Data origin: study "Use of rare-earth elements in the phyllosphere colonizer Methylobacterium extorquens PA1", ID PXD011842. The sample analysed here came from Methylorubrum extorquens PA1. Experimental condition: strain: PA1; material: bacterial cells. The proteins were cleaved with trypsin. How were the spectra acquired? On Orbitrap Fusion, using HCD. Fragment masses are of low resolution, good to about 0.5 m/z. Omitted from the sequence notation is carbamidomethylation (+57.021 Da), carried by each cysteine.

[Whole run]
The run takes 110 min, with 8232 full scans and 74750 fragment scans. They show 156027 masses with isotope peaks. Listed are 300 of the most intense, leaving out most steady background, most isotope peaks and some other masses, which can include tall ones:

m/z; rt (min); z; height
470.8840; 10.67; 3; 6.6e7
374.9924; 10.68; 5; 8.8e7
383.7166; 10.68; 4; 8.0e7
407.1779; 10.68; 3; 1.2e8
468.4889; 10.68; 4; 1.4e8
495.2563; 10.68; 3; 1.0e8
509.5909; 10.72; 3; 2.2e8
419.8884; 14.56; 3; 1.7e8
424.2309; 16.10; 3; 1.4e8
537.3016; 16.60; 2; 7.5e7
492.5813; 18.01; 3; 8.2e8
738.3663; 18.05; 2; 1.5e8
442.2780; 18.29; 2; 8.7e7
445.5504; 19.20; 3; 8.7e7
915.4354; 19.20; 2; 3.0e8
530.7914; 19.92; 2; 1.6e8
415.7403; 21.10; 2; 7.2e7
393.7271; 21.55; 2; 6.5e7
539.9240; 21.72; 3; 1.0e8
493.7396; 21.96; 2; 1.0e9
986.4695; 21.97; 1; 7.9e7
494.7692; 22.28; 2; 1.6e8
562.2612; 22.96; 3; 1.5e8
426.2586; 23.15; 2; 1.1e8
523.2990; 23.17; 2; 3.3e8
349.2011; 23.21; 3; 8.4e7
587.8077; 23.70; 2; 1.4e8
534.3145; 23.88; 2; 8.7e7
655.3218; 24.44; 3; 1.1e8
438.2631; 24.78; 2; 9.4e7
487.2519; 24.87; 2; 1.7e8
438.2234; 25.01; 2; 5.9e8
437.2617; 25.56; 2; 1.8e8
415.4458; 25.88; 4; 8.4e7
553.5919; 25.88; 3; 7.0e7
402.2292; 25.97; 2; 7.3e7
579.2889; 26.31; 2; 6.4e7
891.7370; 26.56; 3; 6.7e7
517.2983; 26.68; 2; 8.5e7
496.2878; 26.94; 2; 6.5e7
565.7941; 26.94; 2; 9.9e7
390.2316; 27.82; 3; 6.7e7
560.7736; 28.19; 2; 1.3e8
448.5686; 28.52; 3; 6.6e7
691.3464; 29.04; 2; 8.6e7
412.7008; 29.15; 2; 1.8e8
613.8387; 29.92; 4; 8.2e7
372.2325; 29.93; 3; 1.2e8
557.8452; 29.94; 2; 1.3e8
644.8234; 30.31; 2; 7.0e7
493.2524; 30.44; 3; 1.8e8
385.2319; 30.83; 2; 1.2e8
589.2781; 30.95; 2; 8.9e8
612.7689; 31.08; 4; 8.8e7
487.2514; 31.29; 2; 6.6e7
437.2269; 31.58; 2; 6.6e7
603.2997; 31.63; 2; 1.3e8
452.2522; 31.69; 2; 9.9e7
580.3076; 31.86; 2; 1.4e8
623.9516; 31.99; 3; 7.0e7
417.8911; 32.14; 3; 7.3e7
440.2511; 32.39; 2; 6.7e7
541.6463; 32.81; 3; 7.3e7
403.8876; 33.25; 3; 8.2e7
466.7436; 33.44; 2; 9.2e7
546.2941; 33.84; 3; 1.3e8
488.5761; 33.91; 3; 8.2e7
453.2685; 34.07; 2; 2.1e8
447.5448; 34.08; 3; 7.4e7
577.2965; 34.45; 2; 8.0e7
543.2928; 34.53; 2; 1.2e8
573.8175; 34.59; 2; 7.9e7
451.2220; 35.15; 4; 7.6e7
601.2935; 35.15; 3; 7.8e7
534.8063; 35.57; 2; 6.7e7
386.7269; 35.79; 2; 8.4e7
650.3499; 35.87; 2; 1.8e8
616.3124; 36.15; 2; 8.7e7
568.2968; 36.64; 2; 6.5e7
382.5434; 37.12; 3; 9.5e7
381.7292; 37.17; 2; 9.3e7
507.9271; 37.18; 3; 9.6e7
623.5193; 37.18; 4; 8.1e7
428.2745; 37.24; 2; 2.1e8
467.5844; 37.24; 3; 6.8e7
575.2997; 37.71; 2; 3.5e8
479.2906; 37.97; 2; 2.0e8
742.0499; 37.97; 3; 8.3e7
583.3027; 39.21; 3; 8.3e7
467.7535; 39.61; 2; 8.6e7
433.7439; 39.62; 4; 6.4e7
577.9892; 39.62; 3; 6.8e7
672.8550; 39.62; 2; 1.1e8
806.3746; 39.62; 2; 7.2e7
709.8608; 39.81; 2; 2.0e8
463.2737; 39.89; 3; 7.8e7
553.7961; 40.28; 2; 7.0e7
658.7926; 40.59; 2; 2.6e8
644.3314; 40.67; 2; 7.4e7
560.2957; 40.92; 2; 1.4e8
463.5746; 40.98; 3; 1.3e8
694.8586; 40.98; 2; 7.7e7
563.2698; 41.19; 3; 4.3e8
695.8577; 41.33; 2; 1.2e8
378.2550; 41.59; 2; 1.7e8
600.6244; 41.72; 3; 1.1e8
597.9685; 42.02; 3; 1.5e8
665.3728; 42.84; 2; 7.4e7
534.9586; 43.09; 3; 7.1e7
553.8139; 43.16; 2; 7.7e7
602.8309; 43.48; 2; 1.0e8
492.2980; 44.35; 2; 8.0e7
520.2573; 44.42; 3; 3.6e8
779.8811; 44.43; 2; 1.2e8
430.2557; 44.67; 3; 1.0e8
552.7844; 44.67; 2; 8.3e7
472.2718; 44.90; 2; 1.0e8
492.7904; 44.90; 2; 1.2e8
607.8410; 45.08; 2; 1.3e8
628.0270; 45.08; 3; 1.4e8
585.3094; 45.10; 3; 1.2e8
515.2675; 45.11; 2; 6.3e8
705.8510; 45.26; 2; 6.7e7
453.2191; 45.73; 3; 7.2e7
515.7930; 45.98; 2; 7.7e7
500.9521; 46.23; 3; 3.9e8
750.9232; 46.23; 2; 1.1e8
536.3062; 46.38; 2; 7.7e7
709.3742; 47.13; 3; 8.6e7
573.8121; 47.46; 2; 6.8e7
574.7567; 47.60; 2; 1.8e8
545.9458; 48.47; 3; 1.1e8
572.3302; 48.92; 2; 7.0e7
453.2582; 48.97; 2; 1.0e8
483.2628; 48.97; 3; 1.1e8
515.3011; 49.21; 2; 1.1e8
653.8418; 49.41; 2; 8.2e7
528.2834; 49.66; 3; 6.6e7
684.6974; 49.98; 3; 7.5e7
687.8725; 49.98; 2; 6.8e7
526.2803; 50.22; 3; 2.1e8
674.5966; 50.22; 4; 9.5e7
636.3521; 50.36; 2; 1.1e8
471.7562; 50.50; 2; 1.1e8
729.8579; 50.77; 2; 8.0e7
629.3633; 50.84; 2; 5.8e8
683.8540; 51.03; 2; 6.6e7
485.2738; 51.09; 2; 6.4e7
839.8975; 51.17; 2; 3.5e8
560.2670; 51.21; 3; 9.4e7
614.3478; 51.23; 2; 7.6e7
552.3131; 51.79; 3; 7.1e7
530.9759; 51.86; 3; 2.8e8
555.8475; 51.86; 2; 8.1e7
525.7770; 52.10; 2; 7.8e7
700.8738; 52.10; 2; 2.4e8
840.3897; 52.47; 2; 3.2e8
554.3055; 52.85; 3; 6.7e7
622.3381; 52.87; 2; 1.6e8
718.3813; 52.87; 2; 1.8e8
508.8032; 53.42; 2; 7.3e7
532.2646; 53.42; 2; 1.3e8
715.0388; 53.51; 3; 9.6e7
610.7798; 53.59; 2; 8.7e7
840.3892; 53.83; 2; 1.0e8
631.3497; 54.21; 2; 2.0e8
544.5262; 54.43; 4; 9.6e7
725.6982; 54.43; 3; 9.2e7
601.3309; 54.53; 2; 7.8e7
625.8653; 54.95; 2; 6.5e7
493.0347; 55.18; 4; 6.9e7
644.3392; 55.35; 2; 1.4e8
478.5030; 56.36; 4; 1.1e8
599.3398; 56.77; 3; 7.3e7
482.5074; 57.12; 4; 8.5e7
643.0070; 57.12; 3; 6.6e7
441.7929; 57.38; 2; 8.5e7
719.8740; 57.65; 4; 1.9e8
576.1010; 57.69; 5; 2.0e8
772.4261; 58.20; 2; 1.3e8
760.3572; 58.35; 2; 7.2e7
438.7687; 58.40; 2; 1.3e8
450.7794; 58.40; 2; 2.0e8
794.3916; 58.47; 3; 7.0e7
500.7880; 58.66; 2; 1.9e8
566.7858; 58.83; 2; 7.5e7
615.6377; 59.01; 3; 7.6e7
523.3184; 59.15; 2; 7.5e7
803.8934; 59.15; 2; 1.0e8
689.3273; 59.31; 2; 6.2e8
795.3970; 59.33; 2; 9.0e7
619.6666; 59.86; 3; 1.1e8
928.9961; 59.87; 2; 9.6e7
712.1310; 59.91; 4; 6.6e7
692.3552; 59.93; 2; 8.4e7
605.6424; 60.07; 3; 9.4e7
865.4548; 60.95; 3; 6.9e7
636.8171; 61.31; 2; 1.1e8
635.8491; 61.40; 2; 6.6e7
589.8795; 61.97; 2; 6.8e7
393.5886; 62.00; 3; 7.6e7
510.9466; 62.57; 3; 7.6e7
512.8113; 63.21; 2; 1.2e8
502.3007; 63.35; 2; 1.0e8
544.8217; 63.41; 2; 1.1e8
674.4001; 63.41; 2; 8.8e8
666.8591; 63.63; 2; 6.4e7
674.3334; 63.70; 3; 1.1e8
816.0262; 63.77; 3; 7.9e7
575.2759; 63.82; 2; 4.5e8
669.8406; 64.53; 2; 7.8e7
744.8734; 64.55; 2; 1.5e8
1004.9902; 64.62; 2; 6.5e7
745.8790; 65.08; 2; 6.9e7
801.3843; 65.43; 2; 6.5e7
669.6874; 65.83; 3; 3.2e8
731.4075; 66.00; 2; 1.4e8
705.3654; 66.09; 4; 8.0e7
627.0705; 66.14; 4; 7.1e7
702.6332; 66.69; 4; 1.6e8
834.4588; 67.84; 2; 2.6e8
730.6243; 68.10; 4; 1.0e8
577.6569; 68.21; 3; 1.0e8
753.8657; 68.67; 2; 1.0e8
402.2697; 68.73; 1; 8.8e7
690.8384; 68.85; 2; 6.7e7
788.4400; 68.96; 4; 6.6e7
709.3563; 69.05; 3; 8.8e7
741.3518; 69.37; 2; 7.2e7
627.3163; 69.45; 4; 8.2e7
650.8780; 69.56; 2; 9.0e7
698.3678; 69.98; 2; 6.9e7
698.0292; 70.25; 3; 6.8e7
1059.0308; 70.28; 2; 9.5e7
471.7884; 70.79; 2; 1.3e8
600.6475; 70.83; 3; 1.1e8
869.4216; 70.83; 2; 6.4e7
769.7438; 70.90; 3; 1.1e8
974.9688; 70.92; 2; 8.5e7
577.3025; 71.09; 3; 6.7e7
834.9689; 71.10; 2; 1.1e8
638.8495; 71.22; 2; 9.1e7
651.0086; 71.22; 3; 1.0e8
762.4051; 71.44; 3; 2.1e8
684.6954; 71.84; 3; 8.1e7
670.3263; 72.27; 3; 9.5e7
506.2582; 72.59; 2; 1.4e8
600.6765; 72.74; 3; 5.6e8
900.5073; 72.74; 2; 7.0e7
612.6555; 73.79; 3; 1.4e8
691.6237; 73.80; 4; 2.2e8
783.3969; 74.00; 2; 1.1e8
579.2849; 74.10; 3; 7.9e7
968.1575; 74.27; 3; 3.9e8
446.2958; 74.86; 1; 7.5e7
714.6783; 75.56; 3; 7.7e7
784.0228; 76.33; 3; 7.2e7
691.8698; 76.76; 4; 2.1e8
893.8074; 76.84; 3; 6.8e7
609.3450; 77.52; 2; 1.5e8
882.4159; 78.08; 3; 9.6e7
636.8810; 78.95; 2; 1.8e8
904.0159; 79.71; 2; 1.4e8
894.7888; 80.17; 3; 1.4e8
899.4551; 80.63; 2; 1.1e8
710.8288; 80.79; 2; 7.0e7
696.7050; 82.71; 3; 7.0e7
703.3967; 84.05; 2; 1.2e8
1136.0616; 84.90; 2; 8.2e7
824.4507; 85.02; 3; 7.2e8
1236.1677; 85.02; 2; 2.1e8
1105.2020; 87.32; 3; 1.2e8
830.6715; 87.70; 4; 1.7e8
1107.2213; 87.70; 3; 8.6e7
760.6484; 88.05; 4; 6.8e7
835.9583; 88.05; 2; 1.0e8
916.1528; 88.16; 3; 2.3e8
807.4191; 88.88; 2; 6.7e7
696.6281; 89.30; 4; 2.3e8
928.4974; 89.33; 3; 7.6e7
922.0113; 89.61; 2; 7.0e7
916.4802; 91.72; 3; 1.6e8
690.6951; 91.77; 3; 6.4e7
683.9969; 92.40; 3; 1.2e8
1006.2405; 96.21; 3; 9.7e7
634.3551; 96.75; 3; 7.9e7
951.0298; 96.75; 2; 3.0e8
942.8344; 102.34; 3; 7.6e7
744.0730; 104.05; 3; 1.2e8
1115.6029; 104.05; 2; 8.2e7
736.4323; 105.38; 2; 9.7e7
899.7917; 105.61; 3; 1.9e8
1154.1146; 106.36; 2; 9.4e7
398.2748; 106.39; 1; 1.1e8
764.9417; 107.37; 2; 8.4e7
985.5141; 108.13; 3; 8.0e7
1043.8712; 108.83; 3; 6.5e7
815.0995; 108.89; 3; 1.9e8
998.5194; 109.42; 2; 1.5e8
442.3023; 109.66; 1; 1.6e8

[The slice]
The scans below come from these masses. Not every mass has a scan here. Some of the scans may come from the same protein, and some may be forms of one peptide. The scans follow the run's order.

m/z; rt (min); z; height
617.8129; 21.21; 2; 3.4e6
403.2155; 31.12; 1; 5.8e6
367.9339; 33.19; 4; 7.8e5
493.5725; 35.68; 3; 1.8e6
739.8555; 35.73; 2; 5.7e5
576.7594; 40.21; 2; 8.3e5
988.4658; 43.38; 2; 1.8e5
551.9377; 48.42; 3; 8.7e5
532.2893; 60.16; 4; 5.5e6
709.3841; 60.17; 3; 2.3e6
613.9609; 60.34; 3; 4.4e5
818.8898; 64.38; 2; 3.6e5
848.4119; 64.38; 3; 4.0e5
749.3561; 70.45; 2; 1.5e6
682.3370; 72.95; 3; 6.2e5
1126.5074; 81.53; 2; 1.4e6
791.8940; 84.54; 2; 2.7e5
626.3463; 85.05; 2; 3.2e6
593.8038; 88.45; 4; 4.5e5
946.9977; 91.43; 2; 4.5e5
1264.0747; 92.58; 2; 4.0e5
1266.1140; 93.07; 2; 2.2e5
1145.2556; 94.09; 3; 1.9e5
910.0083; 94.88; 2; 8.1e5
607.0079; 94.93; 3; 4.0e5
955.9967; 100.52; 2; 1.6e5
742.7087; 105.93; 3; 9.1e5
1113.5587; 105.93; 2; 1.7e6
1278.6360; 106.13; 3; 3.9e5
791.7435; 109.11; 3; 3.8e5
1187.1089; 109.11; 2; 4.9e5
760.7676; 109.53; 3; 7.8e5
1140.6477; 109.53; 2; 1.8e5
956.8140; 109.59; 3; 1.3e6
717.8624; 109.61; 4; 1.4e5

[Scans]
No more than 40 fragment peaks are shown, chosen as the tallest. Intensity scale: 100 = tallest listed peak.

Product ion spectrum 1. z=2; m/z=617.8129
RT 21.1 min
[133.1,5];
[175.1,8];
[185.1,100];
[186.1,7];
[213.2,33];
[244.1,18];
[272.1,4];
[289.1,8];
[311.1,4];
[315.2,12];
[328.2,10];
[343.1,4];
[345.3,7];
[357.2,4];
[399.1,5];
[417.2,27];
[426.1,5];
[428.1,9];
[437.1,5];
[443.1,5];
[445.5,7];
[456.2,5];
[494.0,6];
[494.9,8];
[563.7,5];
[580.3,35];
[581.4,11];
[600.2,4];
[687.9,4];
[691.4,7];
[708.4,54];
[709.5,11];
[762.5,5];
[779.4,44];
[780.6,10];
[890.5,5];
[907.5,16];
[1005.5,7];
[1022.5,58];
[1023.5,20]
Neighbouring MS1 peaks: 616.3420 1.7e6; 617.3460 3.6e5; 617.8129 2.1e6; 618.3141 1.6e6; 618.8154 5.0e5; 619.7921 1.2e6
Peptide: VIDQAQYQNR [high]
Peak assignments:
175.1 → y1
185.1 → a2
213.2 → b2
272.1 → y2-17
289.1 → y2
328.2 → b3
417.2 → y3
456.2 → b4
580.3 → y4
581.4 → y4 M+1
691.4 → y5-17
708.4 → y5
709.5 → y5 M+1
762.5 → y6-17
779.4 → y6
780.6 → y6 M+1
890.5 → y7-17
907.5 → y7
1005.5 → y8-17
1022.5 → y8
1023.5 → y8 M+1

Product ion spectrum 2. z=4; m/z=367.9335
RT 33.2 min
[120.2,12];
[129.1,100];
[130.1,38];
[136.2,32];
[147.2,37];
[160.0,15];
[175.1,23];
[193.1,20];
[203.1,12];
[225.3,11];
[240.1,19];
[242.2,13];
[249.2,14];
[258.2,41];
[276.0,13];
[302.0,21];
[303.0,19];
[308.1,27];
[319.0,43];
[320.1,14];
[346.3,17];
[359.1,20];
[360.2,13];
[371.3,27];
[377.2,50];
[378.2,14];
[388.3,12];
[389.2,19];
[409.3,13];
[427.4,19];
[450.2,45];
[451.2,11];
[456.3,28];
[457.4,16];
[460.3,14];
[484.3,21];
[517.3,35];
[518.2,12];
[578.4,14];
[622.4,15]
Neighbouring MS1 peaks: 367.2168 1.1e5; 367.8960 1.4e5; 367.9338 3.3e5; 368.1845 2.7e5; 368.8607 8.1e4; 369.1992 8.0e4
Peptide: unidentified

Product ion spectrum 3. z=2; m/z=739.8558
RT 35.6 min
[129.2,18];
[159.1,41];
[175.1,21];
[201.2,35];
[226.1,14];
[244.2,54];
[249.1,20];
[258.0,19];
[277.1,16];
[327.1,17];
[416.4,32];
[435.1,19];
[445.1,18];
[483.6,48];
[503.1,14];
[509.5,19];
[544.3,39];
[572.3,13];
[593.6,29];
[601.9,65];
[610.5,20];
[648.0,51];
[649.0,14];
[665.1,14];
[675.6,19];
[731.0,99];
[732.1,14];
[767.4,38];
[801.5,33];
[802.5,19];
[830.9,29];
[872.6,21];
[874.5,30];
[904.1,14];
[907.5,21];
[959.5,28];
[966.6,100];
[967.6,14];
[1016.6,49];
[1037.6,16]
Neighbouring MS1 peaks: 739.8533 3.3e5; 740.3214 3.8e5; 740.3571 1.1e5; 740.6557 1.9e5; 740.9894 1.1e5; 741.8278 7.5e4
Peptide: EFWGSAAADKPGSR [high]
Peak assignments:
159.1 → immonium W
175.1 → y1
249.1 → a2
277.1 → b2
416.4 → y4
435.1 → a3
445.1 → b3-18
544.3 → y5
601.9 → y12^2+
675.6 → y13^2+
731.0 → prec-18^2+
801.5 → y8
872.6 → y9
907.5 → a9
959.5 → y10
1016.6 → y11

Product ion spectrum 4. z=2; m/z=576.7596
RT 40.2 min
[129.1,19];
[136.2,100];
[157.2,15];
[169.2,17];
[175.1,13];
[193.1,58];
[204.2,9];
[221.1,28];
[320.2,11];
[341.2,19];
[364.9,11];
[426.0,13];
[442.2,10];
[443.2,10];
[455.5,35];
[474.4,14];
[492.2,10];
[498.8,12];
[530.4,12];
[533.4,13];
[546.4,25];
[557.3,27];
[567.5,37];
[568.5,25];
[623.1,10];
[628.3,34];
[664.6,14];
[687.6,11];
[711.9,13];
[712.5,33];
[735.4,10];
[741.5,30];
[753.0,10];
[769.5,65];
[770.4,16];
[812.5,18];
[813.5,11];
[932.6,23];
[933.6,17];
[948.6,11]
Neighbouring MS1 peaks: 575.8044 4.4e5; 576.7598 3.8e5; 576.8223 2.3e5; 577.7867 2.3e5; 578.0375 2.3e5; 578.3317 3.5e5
Peptide: GYYGGYYGPR [high]
Peak assignments:
136.2 → immonium Y
157.2 → y1-18
175.1 → y1
193.1 → a2
221.1 → b2
474.4 → y4-18
492.2 → y4
567.5 → prec-18^2+
712.5 → y6
769.5 → y7
770.4 → y7 M+1
932.6 → y8
933.6 → y8 M+1

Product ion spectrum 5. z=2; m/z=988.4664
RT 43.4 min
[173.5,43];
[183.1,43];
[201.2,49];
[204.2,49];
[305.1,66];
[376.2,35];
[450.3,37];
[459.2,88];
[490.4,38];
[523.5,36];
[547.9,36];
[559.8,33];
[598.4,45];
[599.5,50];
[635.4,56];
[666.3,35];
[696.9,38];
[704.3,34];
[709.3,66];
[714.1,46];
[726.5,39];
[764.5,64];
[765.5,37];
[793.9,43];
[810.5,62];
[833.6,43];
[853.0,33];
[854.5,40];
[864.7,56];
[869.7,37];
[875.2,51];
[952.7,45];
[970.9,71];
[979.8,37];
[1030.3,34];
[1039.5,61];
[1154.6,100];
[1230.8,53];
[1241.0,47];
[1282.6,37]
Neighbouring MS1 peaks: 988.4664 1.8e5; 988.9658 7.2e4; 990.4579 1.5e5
Peptide: VTATGTYQDSAATGEFAGTK [high]
Peak assignments:
183.1 → b2-18
201.2 → b2
305.1 → y3
376.2 → y4
666.3 → a7
709.3 → y7
810.5 → y8
853.0 → y17^2+
979.8 → prec-18^2+
1039.5 → y11
1154.6 → y12
1282.6 → y13

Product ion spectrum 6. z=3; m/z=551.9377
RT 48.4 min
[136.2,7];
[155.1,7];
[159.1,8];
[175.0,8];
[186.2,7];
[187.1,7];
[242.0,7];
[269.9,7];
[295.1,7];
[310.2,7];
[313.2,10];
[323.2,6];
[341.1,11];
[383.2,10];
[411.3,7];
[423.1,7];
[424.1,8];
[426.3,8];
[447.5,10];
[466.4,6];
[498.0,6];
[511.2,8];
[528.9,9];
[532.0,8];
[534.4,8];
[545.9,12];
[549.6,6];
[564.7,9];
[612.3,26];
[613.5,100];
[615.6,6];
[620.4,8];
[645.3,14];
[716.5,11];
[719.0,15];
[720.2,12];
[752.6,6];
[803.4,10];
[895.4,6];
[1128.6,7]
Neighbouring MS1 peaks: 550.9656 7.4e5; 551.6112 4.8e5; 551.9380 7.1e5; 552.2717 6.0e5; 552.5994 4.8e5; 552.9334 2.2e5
Peptide: QASAAPPDLSAFDAHR [high]
Peak assignments:
175.0 → y1
295.1 → y2-17
323.2 → y5^2+
341.1 → b4-17
383.2 → y3
411.3 → b5-18
426.3 → b9^2+
545.9 → prec-18^3+
564.7 → y10^2+
613.5 → y11^2+
645.3 → y5
716.5 → y6
719.0 → y14-18^2+
803.4 → y7
1128.6 → y10

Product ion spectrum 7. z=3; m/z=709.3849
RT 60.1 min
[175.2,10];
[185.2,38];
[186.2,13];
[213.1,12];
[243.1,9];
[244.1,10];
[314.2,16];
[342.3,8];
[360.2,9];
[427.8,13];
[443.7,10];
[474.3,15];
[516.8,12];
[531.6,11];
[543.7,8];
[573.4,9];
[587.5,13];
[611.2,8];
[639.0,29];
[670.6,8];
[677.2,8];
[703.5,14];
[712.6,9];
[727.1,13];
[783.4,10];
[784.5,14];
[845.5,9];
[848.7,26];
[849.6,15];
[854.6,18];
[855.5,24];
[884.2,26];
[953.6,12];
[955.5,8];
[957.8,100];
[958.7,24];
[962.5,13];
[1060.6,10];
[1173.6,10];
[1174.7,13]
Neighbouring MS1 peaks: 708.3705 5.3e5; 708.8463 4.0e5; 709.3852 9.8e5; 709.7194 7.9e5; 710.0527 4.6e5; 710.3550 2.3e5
Peptide: VIFAQDRETLVAATHALDR [high]
Peak assignments:
175.2 → y1
185.2 → a2
213.1 → b2
342.3 → b3-18
360.2 → b3
427.8 → y8^2+
474.3 → y4
587.5 → b10^2+
611.2 → y5
639.0 → y17^3+
670.6 → y18-18^3+
703.5 → prec-18^3+
712.6 → y6
727.1 → y13^2+
783.4 → y7
784.5 → y14^2+
848.7 → y15^2+
854.6 → y8
884.2 → y16^2+
953.6 → y9
957.8 → y17^2+
1060.6 → b9
1173.6 → b10

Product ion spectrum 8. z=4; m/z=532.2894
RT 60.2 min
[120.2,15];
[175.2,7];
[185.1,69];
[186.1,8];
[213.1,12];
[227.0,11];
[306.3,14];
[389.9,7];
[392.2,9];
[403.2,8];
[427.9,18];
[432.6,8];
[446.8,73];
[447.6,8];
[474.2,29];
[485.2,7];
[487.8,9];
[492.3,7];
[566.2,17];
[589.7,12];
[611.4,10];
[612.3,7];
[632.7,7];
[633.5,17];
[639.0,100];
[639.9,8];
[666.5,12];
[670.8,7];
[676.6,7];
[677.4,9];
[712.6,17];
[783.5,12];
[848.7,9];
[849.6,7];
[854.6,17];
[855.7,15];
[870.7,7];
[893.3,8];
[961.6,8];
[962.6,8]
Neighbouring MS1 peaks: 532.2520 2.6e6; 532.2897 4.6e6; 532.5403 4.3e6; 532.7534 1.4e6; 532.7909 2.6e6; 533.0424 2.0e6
Same neutral mass as scan 7, at another charge and at about the same time. Recurring here: that scan's y4, y5, y6, y7, y8, y8^2+, y15^2+ and y17^3+.
Peptide: VIFAQDRETLVAATHALDR [high]
Peak assignments:
120.2 → immonium F
175.2 → y1
185.1 → a2
213.1 → b2
306.3 → y5^2+
403.2 → y3
427.9 → y8^2+
474.2 → y4
485.2 → y13^3+
566.2 → y15^3+
589.7 → y16^3+
611.4 → y5
639.0 → y17^3+
676.6 → y18^3+
712.6 → y6
783.5 → y7
848.7 → y15^2+
854.6 → y8

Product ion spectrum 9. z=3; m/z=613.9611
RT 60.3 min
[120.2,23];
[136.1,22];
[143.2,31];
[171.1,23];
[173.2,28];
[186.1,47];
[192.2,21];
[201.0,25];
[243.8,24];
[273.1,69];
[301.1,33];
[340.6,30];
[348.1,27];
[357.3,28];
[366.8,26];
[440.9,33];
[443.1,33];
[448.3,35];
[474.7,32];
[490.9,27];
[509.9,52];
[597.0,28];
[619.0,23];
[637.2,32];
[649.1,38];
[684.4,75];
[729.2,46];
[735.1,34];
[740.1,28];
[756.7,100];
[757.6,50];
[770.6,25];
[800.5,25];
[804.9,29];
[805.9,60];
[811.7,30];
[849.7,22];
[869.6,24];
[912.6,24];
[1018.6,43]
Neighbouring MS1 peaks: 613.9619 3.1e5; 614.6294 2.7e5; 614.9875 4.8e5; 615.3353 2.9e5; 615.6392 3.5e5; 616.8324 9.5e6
Peptide: NWATAYDDFPAVKEGR [high]
Peak assignments:
120.2 → immonium F
136.1 → immonium Y
273.1 → a2
301.1 → b2
340.6 → y9^3+
509.9 → y9^2+
649.1 → y11^2+
684.4 → y12^2+
735.1 → y13^2+
756.7 → y7
757.6 → y7 M+1
770.6 → y14^2+
804.9 → b14^2+
1018.6 → y9

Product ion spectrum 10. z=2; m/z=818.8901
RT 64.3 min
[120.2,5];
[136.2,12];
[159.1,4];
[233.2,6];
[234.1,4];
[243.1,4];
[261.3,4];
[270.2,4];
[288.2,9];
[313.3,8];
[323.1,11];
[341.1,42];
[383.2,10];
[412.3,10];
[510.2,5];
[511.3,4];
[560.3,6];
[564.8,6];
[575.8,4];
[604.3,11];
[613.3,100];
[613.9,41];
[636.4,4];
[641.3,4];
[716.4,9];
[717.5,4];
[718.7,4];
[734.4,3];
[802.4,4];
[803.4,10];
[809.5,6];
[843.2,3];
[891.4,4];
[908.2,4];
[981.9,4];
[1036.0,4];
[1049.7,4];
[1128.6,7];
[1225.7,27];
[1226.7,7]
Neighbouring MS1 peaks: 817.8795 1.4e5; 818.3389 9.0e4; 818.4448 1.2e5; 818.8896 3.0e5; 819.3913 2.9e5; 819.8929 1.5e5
Against scan 6, this peptide measures about 17.03 Da lighter. Shared peaks include that scan's y3, y6, y7, y10, y10^2+ and y11^2+.
Peptide: (-17.03)-QASAAPPDLSAFDAHR [fairly high]
Peak assignments:
120.2 → immonium F
270.2 → b3
313.3 → a4
323.1 → b4-18
341.1 → b4
383.2 → y3
412.3 → b5
564.8 → y10^2+
604.3 → y11-18^2+
613.3 → y11^2+
716.4 → y6
717.5 → y6 M+1
803.4 → y7
1128.6 → y10
1225.7 → y11

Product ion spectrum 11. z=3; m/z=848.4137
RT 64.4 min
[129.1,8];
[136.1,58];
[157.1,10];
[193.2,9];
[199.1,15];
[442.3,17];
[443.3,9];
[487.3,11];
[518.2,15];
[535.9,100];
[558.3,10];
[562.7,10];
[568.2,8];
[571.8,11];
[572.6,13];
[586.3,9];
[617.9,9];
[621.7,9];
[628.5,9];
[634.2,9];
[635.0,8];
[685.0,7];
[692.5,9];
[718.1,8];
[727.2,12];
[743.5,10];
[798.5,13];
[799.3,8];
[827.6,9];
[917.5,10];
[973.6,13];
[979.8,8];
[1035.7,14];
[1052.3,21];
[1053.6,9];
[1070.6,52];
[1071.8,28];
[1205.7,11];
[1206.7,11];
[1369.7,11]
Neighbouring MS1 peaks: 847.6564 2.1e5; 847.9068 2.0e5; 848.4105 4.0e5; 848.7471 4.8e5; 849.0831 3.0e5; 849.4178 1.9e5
Peptide: not identified

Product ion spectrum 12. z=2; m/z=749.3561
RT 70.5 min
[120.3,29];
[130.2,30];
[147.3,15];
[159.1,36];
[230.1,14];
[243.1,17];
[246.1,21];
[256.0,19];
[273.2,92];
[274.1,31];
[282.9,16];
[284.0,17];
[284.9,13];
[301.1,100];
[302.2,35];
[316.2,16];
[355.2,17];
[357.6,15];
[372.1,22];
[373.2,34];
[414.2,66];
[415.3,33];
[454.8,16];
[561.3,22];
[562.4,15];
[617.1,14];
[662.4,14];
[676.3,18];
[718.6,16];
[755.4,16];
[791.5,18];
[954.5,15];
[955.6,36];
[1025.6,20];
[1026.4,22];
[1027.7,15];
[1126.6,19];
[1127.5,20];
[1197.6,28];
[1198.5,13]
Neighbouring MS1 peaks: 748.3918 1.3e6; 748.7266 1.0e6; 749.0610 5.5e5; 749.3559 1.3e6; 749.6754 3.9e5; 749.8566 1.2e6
Compared with scan 9, the neutral mass is about 342.16 Da lighter. Shared peaks include that scan's b2. Shifted by that mass: that scan's y7 to 414.2 (y4 here), y9 to 676.3 (y6 here).
Peptide: NWATAYDDFPAVK [high]
Peak assignments:
130.2 → y1-17
147.3 → y1
159.1 → immonium W
246.1 → y2
273.2 → a2
284.0 → b2-17
301.1 → b2
355.2 → b3-17
372.1 → b3
414.2 → y4
561.3 → y5
676.3 → y6
791.5 → y7
954.5 → y8
1126.6 → y10
1197.6 → y11
1198.5 → y11 M+1

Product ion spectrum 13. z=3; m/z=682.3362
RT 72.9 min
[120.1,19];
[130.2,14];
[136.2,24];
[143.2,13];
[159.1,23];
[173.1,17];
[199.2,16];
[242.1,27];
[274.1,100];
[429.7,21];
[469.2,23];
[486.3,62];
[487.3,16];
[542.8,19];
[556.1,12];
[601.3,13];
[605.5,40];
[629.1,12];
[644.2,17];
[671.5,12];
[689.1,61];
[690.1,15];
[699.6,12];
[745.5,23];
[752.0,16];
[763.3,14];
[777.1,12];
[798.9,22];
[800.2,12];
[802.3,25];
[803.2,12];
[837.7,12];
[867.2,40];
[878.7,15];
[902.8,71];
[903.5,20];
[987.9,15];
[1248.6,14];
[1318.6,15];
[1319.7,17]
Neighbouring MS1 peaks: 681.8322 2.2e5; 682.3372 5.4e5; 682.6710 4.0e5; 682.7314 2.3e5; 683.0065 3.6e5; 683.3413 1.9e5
Peptide: AGLAENLFRLDEDDPDVR [high]
Peak assignments:
120.1 → immonium F
242.1 → b3
274.1 → y2
469.2 → y4-17
486.3 → y4
487.3 → y4 M+1
556.1 → b6
601.3 → y5
689.1 → y11^2+
745.5 → y12^2+
802.3 → y13^2+
867.2 → y14^2+
902.8 → y15^2+
987.9 → y17^2+

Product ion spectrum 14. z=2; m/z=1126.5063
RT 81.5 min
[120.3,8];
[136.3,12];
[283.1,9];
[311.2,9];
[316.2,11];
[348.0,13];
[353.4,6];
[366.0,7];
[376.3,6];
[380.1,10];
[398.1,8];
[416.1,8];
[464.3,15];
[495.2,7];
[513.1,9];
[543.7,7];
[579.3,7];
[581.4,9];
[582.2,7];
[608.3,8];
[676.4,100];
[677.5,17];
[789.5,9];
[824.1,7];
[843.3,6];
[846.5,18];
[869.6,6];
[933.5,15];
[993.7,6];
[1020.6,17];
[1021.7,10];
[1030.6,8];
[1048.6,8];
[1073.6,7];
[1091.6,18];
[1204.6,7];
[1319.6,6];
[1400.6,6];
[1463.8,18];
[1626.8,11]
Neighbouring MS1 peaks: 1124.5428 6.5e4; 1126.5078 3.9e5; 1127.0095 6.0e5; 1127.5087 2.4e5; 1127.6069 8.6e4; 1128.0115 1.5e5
Peptide: IDSYFYGSDLASSGLPDGMEK [high]
Peak assignments:
120.3 → immonium F
136.3 → immonium Y
316.2 → b3
464.3 → y4
579.3 → y5
608.3 → b5-18
676.4 → y6
677.5 → y6 M+1
789.5 → b6 or y7
846.5 → y8 or b7
933.5 → y9 or b8
1020.6 → y10 or a9
1030.6 → b9-18
1048.6 → b9
1073.6 → y11-18
1091.6 → y11
1463.8 → y15 or b14
1626.8 → y16

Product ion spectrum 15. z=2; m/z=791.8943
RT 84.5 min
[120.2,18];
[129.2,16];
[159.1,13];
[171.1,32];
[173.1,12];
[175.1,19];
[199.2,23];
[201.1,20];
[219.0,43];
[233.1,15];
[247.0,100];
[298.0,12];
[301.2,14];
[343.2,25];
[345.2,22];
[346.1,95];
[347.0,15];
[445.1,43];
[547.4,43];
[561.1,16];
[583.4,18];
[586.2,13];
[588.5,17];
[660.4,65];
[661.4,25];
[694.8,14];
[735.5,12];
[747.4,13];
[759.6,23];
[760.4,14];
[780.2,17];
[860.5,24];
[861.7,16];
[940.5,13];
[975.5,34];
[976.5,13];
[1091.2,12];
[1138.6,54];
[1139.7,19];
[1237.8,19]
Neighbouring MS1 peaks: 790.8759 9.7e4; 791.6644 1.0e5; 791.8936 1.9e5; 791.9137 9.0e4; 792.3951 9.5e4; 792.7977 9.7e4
Peptide: DMVVYDTVLSDAVR [high]
Peak assignments:
175.1 → y1
219.0 → a2
247.0 → b2
345.2 → y3
346.1 → b3
445.1 → b4
547.4 → y5
660.4 → y6
661.4 → y6 M+1
759.6 → y7
760.4 → y7 M+1
860.5 → y8
861.7 → y8 M+1
975.5 → y9
976.5 → y9 M+1
1138.6 → y10
1139.7 → y10 M+1
1237.8 → y11

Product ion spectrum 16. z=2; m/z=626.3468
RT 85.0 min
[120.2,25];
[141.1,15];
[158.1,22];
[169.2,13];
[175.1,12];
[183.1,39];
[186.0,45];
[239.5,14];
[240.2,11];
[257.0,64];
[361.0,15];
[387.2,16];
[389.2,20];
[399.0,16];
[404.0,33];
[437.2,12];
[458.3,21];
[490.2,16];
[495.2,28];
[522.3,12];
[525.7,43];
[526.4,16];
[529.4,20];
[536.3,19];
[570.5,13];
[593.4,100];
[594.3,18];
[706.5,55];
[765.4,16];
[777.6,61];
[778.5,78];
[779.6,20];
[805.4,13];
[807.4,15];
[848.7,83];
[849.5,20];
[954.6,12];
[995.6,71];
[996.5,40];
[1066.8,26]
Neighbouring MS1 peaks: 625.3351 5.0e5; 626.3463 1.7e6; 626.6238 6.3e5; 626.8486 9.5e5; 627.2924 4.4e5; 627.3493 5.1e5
Peptide: NAAFAALGFLTR [high]
Peak assignments:
120.2 → immonium F
158.1 → a2 or y1-17
169.2 → b2-17
175.1 → y1
186.0 → b2
240.2 → b3-17
257.0 → b3
387.2 → b4-17
389.2 → y3
404.0 → b4
458.3 → b5-17
529.4 → b6-17
536.3 → y4
593.4 → y5
594.3 → y5 M+1
706.5 → y6
777.6 → y7
848.7 → y8
995.6 → y9
996.5 → y9 M+1
1066.8 → y10

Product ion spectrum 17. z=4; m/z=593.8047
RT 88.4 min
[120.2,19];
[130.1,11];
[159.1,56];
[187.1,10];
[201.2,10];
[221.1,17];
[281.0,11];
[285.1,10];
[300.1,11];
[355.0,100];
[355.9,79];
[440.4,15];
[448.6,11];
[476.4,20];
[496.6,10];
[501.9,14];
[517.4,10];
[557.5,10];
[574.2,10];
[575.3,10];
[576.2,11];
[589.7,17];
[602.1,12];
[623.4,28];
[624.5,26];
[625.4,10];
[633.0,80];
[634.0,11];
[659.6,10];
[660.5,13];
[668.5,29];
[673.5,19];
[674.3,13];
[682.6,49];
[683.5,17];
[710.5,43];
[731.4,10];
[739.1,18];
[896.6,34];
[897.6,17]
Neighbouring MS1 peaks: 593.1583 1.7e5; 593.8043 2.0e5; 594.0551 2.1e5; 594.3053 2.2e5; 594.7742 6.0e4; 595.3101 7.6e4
Peptide: WHDGKPVTVEDVIWSFDTLK [high]
Peak assignments:
120.2 → immonium F
130.1 → y1-17
159.1 → immonium W
476.4 → y4
589.7 → prec-18^4+
623.4 → y5
633.0 → b11^2+
673.5 → b12-18^2+
682.6 → b12^2+
710.5 → y6
739.1 → b13^2+
896.6 → y7
897.6 → y7 M+1

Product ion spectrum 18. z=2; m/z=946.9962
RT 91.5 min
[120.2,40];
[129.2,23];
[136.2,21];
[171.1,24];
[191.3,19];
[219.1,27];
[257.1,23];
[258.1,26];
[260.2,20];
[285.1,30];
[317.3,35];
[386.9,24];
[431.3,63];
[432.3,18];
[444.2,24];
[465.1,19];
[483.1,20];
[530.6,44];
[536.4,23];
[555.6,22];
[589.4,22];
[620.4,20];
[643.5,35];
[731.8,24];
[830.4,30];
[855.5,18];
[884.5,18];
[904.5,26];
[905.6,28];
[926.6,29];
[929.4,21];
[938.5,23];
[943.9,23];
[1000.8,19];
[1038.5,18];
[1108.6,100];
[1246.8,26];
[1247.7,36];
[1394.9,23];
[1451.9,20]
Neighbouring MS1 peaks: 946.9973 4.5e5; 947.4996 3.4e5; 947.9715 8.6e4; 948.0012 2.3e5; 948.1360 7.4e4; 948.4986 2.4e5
Peptide: LGSQGGFDNLNFIVNGLK [high]
Peak assignments:
120.2 → immonium F
129.2 → y1-18
171.1 → b2
258.1 → b3
260.2 → y2
317.3 → y3
431.3 → y4
432.3 → y4 M+1
483.1 → b6-17
530.6 → y5
643.5 → y6
904.5 → y8
1246.8 → y11

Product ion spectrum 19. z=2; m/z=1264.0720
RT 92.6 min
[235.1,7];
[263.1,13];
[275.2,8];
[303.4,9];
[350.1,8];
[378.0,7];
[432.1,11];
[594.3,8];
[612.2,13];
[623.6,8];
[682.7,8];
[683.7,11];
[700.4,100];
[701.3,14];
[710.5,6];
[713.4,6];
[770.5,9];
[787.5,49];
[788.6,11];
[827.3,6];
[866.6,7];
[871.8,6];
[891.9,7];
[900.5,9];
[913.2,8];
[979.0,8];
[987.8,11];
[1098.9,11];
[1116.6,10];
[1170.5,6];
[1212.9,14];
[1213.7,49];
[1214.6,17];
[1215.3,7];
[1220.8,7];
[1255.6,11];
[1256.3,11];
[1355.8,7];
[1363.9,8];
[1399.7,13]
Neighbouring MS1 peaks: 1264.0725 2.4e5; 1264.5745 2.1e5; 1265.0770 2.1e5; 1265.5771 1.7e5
Peptide: SFDFDITTSNWPESLSPGNEQR [high]
Peak assignments:
235.1 → b2
303.4 → y2
350.1 → b3
432.1 → y3
594.3 → b5-18
612.2 → b5
700.4 → y6
701.3 → y6 M+1
770.5 → y7-17
787.5 → y7
788.6 → y7 M+1
900.5 → y8
1116.6 → y10
1213.7 → y11
1214.6 → y11 M+1
1220.8 → y21^2+
1399.7 → y12

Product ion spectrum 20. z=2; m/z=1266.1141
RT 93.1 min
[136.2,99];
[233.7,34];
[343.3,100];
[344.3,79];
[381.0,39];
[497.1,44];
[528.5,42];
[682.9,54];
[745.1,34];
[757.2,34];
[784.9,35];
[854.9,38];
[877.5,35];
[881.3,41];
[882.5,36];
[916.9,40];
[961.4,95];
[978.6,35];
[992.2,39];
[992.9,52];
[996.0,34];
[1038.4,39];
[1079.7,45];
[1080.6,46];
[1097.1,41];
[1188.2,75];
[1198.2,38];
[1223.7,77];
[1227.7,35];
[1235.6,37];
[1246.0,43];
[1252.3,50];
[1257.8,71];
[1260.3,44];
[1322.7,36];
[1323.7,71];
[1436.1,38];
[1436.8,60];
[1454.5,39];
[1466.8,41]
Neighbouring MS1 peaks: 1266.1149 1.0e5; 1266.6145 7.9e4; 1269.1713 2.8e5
Peptide: YTYLDDPVGALGWTAESYGQPVK via the M+1 peak [fairly high]
Peak assignments:
343.3 → y3
528.5 → y5
978.6 → y9
996.0 → y19^2+
1079.7 → y10
1322.7 → y12
1436.1 → y13

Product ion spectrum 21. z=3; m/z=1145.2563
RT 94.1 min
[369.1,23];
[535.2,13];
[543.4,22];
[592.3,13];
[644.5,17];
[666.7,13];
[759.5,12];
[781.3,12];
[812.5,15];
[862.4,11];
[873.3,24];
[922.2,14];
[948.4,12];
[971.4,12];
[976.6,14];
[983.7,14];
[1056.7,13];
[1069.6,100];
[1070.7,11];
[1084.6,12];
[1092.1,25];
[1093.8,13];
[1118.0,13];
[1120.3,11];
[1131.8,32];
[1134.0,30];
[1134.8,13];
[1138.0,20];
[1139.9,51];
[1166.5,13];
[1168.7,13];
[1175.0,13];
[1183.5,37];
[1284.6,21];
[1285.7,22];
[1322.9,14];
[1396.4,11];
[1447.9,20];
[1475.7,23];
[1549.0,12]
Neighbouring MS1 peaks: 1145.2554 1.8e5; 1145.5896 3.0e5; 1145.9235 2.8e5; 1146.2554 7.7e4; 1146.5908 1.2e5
Peptide: VILESVKDK(+43.01)LPGSVFTETYTNPVNDTPEAAR [very low]; alternatively VILESVK(+43.01)DKLPGSVFTETYTNPVNDTPEAAR [very low]; alternatively (+43.01)-VILESVKDKLPGSVFTETYTNPVNDTPEAAR [very low]
Same sequence; the site is what is uncertain.
Peak assignments, assuming the first:
543.4 → y5
592.3 → y11^2+
644.5 → y6
759.5 → y7
873.3 → y8
1056.7 → y19^2+
1069.6 → y10
1070.7 → y10 M+1
1134.0 → y21^2+
1168.7 → b10
1183.5 → y11
1284.6 → y12
1322.9 → b12
1447.9 → y13
1549.0 → y14

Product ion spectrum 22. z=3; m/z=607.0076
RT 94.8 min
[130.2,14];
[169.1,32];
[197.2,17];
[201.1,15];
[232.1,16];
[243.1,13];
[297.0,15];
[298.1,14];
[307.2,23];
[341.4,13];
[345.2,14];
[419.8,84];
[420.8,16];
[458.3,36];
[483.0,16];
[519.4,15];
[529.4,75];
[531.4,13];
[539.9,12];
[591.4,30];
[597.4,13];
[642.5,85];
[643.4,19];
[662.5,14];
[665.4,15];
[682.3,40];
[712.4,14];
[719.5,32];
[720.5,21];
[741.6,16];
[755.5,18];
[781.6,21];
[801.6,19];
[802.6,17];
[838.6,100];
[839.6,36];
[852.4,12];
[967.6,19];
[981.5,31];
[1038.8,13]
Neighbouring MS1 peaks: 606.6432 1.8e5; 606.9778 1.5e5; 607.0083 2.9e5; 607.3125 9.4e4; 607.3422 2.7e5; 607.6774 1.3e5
Peptide: AAQNPEAVAEPVLALLGR [high]
Peak assignments:
232.1 → y2
243.1 → a3
345.2 → y3
419.8 → y8^2+
458.3 → y4
529.4 → y5
539.9 → b11^2+
642.5 → y6
643.4 → y6 M+1
665.4 → b7-17
682.3 → b7
741.6 → y7
781.6 → b8
838.6 → y8
839.6 → y8 M+1
852.4 → b9
967.6 → y9
981.5 → b10
1038.8 → y10

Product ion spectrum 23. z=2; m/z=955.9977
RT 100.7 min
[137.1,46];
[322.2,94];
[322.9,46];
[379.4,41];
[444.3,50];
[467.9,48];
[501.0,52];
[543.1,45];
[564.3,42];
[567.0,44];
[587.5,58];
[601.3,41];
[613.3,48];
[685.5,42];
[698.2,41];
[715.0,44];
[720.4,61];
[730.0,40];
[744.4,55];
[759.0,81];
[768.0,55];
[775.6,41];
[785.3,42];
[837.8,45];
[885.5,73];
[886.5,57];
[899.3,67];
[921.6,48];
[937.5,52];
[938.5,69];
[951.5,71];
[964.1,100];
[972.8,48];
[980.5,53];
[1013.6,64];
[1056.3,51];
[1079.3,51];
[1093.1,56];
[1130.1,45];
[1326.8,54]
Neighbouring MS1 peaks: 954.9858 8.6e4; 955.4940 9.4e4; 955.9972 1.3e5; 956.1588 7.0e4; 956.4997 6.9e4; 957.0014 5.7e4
Peptide: DGSVLLEALKGDLYDFR [fairly high]
Peak assignments:
322.2 → y2
720.4 → y12^2+
885.5 → y7
1013.6 → y8
1326.8 → y11

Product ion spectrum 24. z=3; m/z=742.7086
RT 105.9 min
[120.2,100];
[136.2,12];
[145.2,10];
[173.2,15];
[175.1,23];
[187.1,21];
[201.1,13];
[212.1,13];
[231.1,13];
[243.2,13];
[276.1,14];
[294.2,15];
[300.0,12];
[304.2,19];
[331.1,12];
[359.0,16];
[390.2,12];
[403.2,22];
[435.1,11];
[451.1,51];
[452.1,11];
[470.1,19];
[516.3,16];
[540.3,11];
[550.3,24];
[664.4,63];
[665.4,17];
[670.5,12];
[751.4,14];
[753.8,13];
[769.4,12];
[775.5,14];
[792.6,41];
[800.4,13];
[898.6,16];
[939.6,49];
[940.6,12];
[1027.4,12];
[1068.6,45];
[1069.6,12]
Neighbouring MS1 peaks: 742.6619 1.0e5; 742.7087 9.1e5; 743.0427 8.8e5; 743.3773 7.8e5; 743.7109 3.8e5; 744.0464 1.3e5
Peptide: ATGEPLTVEFLEFQNVFER [high]
Peak assignments:
120.2 → immonium F
145.2 → a2
173.2 → b2
175.1 → y1
212.1 → b3-18
304.2 → y2
331.1 → a4
359.0 → b4
451.1 → y3
452.1 → y3 M+1
550.3 → y4
664.4 → y5
665.4 → y5 M+1
670.5 → b7
751.4 → b8-18
769.4 → b8
775.5 → y6-17
792.6 → y6
898.6 → b9
939.6 → y7
940.6 → y7 M+1
1027.4 → y17^2+ or b10-18
1068.6 → y8
1069.6 → y8 M+1

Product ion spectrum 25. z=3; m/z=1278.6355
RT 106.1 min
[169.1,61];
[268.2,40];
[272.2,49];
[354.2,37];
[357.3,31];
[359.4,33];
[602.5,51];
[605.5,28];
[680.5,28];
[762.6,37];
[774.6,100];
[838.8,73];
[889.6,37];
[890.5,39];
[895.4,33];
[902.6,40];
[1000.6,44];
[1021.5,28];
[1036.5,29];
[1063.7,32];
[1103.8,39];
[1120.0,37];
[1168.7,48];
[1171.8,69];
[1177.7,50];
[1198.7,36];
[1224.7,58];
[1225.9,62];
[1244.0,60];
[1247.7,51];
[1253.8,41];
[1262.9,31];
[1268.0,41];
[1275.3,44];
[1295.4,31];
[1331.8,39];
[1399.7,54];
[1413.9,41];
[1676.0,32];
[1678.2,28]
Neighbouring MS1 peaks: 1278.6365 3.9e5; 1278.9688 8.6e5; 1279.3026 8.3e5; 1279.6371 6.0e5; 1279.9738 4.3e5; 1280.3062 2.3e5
Peptide: LMRQDGEAVDGLLGDASSETLPAVIASTFDGDTAALAR [fairly high]
Peak assignments:
359.4 → y3
602.5 → y6
774.6 → y8
838.8 → y17^2+
889.6 → y9
1000.6 → b9
1036.5 → y10
1224.7 → y12
1275.3 → y26^2+
1331.8 → y27^2+
1399.7 → b28^2+
1676.0 → y17

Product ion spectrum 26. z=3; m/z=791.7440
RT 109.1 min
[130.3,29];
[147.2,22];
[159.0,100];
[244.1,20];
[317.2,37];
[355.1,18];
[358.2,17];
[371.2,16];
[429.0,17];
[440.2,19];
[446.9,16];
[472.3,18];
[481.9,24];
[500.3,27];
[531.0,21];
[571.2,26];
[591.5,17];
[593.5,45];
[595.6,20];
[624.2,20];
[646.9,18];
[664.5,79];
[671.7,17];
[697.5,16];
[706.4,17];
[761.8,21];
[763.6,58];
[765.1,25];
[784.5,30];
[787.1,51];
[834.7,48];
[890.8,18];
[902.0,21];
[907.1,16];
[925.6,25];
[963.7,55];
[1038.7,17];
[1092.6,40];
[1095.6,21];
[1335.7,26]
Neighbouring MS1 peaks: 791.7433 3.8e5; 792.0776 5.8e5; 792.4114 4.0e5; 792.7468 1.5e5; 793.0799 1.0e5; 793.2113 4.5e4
Peptide: AAVEEAPAWIGWEEAVAYLGLK [high]
Peak assignments:
147.2 → y1
159.0 → immonium W
317.2 → y3
371.2 → b4
472.3 → a5
500.3 → b5
571.2 → b6
593.5 → y5
664.5 → y6
763.6 → y7
834.7 → y8
890.8 → b17^2+
902.0 → y16^2+
925.6 → b9
963.7 → y9
1092.6 → y10
1095.6 → b11
1335.7 → y12

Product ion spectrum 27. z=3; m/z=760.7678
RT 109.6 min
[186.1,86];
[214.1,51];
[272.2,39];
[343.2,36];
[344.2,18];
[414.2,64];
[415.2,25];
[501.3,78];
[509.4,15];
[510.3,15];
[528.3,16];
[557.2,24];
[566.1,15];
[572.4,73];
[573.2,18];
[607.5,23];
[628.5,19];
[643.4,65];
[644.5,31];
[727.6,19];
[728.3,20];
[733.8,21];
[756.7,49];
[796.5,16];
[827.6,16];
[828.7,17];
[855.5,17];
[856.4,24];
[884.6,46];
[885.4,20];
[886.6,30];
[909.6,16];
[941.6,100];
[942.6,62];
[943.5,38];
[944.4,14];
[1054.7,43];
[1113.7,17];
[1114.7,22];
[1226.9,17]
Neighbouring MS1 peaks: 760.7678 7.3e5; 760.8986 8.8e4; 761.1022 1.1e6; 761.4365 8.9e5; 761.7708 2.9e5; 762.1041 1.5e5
Peptide: NVAGALFAGAALGLIGGAIAASAAPR [high]
Peak assignments:
186.1 → a2
214.1 → b2
272.2 → y2
343.2 → y3
414.2 → y4
415.2 → y4 M+1
501.3 → y5
509.4 → b6-17
557.2 → b13^2+
572.4 → y6
573.2 → y6 M+1
643.4 → y7
644.5 → y7 M+1
727.6 → b17^2+
756.7 → y8
827.6 → y9
884.6 → y10
885.4 → y10 M+1
941.6 → y11
942.6 → y11 M+1
1054.7 → y12
1113.7 → b13
1226.9 → b14

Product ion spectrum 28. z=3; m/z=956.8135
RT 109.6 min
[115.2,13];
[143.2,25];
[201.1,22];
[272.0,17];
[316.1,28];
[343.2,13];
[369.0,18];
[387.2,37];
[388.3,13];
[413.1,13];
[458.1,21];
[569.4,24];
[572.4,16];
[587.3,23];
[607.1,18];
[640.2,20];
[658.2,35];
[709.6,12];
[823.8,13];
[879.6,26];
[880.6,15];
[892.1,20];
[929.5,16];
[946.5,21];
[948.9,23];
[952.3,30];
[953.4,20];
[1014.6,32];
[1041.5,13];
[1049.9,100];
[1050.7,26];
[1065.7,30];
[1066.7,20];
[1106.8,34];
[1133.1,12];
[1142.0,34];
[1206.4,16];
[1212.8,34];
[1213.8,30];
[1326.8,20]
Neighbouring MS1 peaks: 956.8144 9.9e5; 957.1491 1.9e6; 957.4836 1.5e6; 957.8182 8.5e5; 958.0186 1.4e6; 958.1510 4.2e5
Peptide: AAEDAEAIADEETNLLFWGLHALAAAR [high]
Peak assignments:
115.2 → a2
143.2 → b2
272.0 → b3
387.2 → b4
388.3 → y4
458.1 → b5
569.4 → b6-18
572.4 → y6
587.3 → b6
607.1 → y11^2+
640.2 → b7-18
658.2 → b7
709.6 → y7
879.6 → y9
880.6 → y9 M+1
892.1 → y16^2+
929.5 → a10
1049.9 → y19^2+
1065.7 → y10
1066.7 → y10 M+1
1142.0 → y21^2+
1206.4 → y22^2+
1212.8 → y11
1213.8 → y11 M+1

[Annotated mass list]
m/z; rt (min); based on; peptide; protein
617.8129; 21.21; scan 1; VIDQAQYQNR; Solute-binding protein family 5 domain-containing protein (A0A1S1P5A6)
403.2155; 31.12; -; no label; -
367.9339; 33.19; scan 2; no label; -
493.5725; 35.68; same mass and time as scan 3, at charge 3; EFWGSAAADKPGSR; Solute-binding protein family 5 domain-containing protein (A0A1S1P5A6)
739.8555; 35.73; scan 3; EFWGSAAADKPGSR; Solute-binding protein family 5 domain-containing protein (A0A1S1P5A6)
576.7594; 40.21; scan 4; GYYGGYYGPR; Transmembrane protein (A0AAX3WGZ8)
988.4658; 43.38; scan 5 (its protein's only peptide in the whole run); VTATGTYQDSAATGEFAGTK; DUF3224 domain-containing protein (A0A1S1P5R9) (rests on one peptide)
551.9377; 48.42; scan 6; QASAAPPDLSAFDAHR; DUF1186 domain-containing protein (A0AAX3WJG3)
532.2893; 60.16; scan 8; VIFAQDRETLVAATHALDR; Solute-binding protein family 5 domain-containing protein (A0A1S1P5A6)
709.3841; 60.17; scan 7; VIFAQDRETLVAATHALDR; Solute-binding protein family 5 domain-containing protein (A0A1S1P5A6)
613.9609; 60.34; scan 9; NWATAYDDFPAVKEGR; Solute-binding protein family 5 domain-containing protein (A0A1S1P5A6)
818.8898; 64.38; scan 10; (-17.03)-QASAAPPDLSAFDAHR; DUF1186 domain-containing protein (A0AAX3WJG3)
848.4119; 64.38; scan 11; no label; -
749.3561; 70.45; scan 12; NWATAYDDFPAVK; Solute-binding protein family 5 domain-containing protein (A0A1S1P5A6)
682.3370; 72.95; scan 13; AGLAENLFRLDEDDPDVR; Transcriptional regulator, TetR family (B7KND0)
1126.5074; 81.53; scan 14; IDSYFYGSDLASSGLPDGMEK; Solute-binding protein family 5 domain-containing protein (A0A1S1P5A6)
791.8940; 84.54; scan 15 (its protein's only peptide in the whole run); DMVVYDTVLSDAVR; Uncharacterized protein (A0AAX3WKD2) (rests on one peptide)
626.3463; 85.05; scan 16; NAAFAALGFLTR; DUF1186 domain-containing protein (A0AAX3WJG3)
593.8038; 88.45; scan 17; WHDGKPVTVEDVIWSFDTLK; Solute-binding protein family 5 domain-containing protein (A0A1S1P5A6)
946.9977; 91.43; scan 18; LGSQGGFDNLNFIVNGLK; Solute-binding protein family 5 domain-containing protein (A0A1S1P5A6)
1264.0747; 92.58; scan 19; SFDFDITTSNWPESLSPGNEQR; Solute-binding protein family 5 domain-containing protein (A0A1S1P5A6)
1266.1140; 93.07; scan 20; YTYLDDPVGALGWTAESYGQPVK via the M+1 peak; DUF1186 domain-containing protein (A0AAX3WJG3)
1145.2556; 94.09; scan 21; VILESVKDK(+43.01)LPGSVFTETYTNPVNDTPEAAR (only a guess); Solute-binding protein family 5 domain-containing protein (A0A1S1P5A6), if the peptide is right
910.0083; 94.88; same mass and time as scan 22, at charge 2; AAQNPEAVAEPVLALLGR; a variant or close relative of DUF1186 domain-containing protein (A0AAX3WJG3)
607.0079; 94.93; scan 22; AAQNPEAVAEPVLALLGR; a variant or close relative of DUF1186 domain-containing protein (A0AAX3WJG3)
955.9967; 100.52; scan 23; DGSVLLEALKGDLYDFR; Solute-binding protein family 5 domain-containing protein (A0A1S1P5A6)
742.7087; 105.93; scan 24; ATGEPLTVEFLEFQNVFER; Solute-binding protein family 5 domain-containing protein (A0A1S1P5A6)
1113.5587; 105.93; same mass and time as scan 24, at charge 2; ATGEPLTVEFLEFQNVFER; Solute-binding protein family 5 domain-containing protein (A0A1S1P5A6)
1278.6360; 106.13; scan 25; LMRQDGEAVDGLLGDASSETLPAVIASTFDGDTAALAR; DUF1186 domain-containing protein (A0AAX3WJG3)
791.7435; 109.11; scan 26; AAVEEAPAWIGWEEAVAYLGLK; DUF1186 domain-containing protein (A0AAX3WJG3)
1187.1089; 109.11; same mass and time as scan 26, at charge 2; AAVEEAPAWIGWEEAVAYLGLK; DUF1186 domain-containing protein (A0AAX3WJG3)
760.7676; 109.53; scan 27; NVAGALFAGAALGLIGGAIAASAAPR; Transmembrane protein (A0AAX3WGZ8)
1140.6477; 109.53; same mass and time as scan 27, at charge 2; NVAGALFAGAALGLIGGAIAASAAPR; Transmembrane protein (A0AAX3WGZ8)
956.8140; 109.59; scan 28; AAEDAEAIADEETNLLFWGLHALAAAR; DUF1186 domain-containing protein (A0AAX3WJG3)
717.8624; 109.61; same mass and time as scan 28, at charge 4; AAEDAEAIADEETNLLFWGLHALAAAR; DUF1186 domain-containing protein (A0AAX3WJG3)

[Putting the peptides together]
- Scans 1, 3, 7, 8, 9, 12, 14, 17, 18, 19, 23 and 24: 11 peptides of Solute-binding protein family 5 domain-containing protein (BK022_12295, A0A1S1P5A6, Methylorubrum extorquens). These scans cover residues 81-98, 150-169, 289-305, 312-327, 383-403, 460-478, 498-507, 510-545 and 562-580 of its 637 residues. Scan 21 may belong here too.
- Scans 4 and 27: 2 peptides of Transmembrane protein (KEC54_04510, A0AAX3WGZ8, Methylorubrum extorquens). These scans cover residues 52-61 and 72-97 of its 136 residues.
- Scans 6, 10, 16, 20, 22, 25, 26 and 28: 7 peptides of DUF1186 domain-containing protein (KEC54_09360, A0AAX3WJG3, Methylorubrum extorquens) or of its close relatives.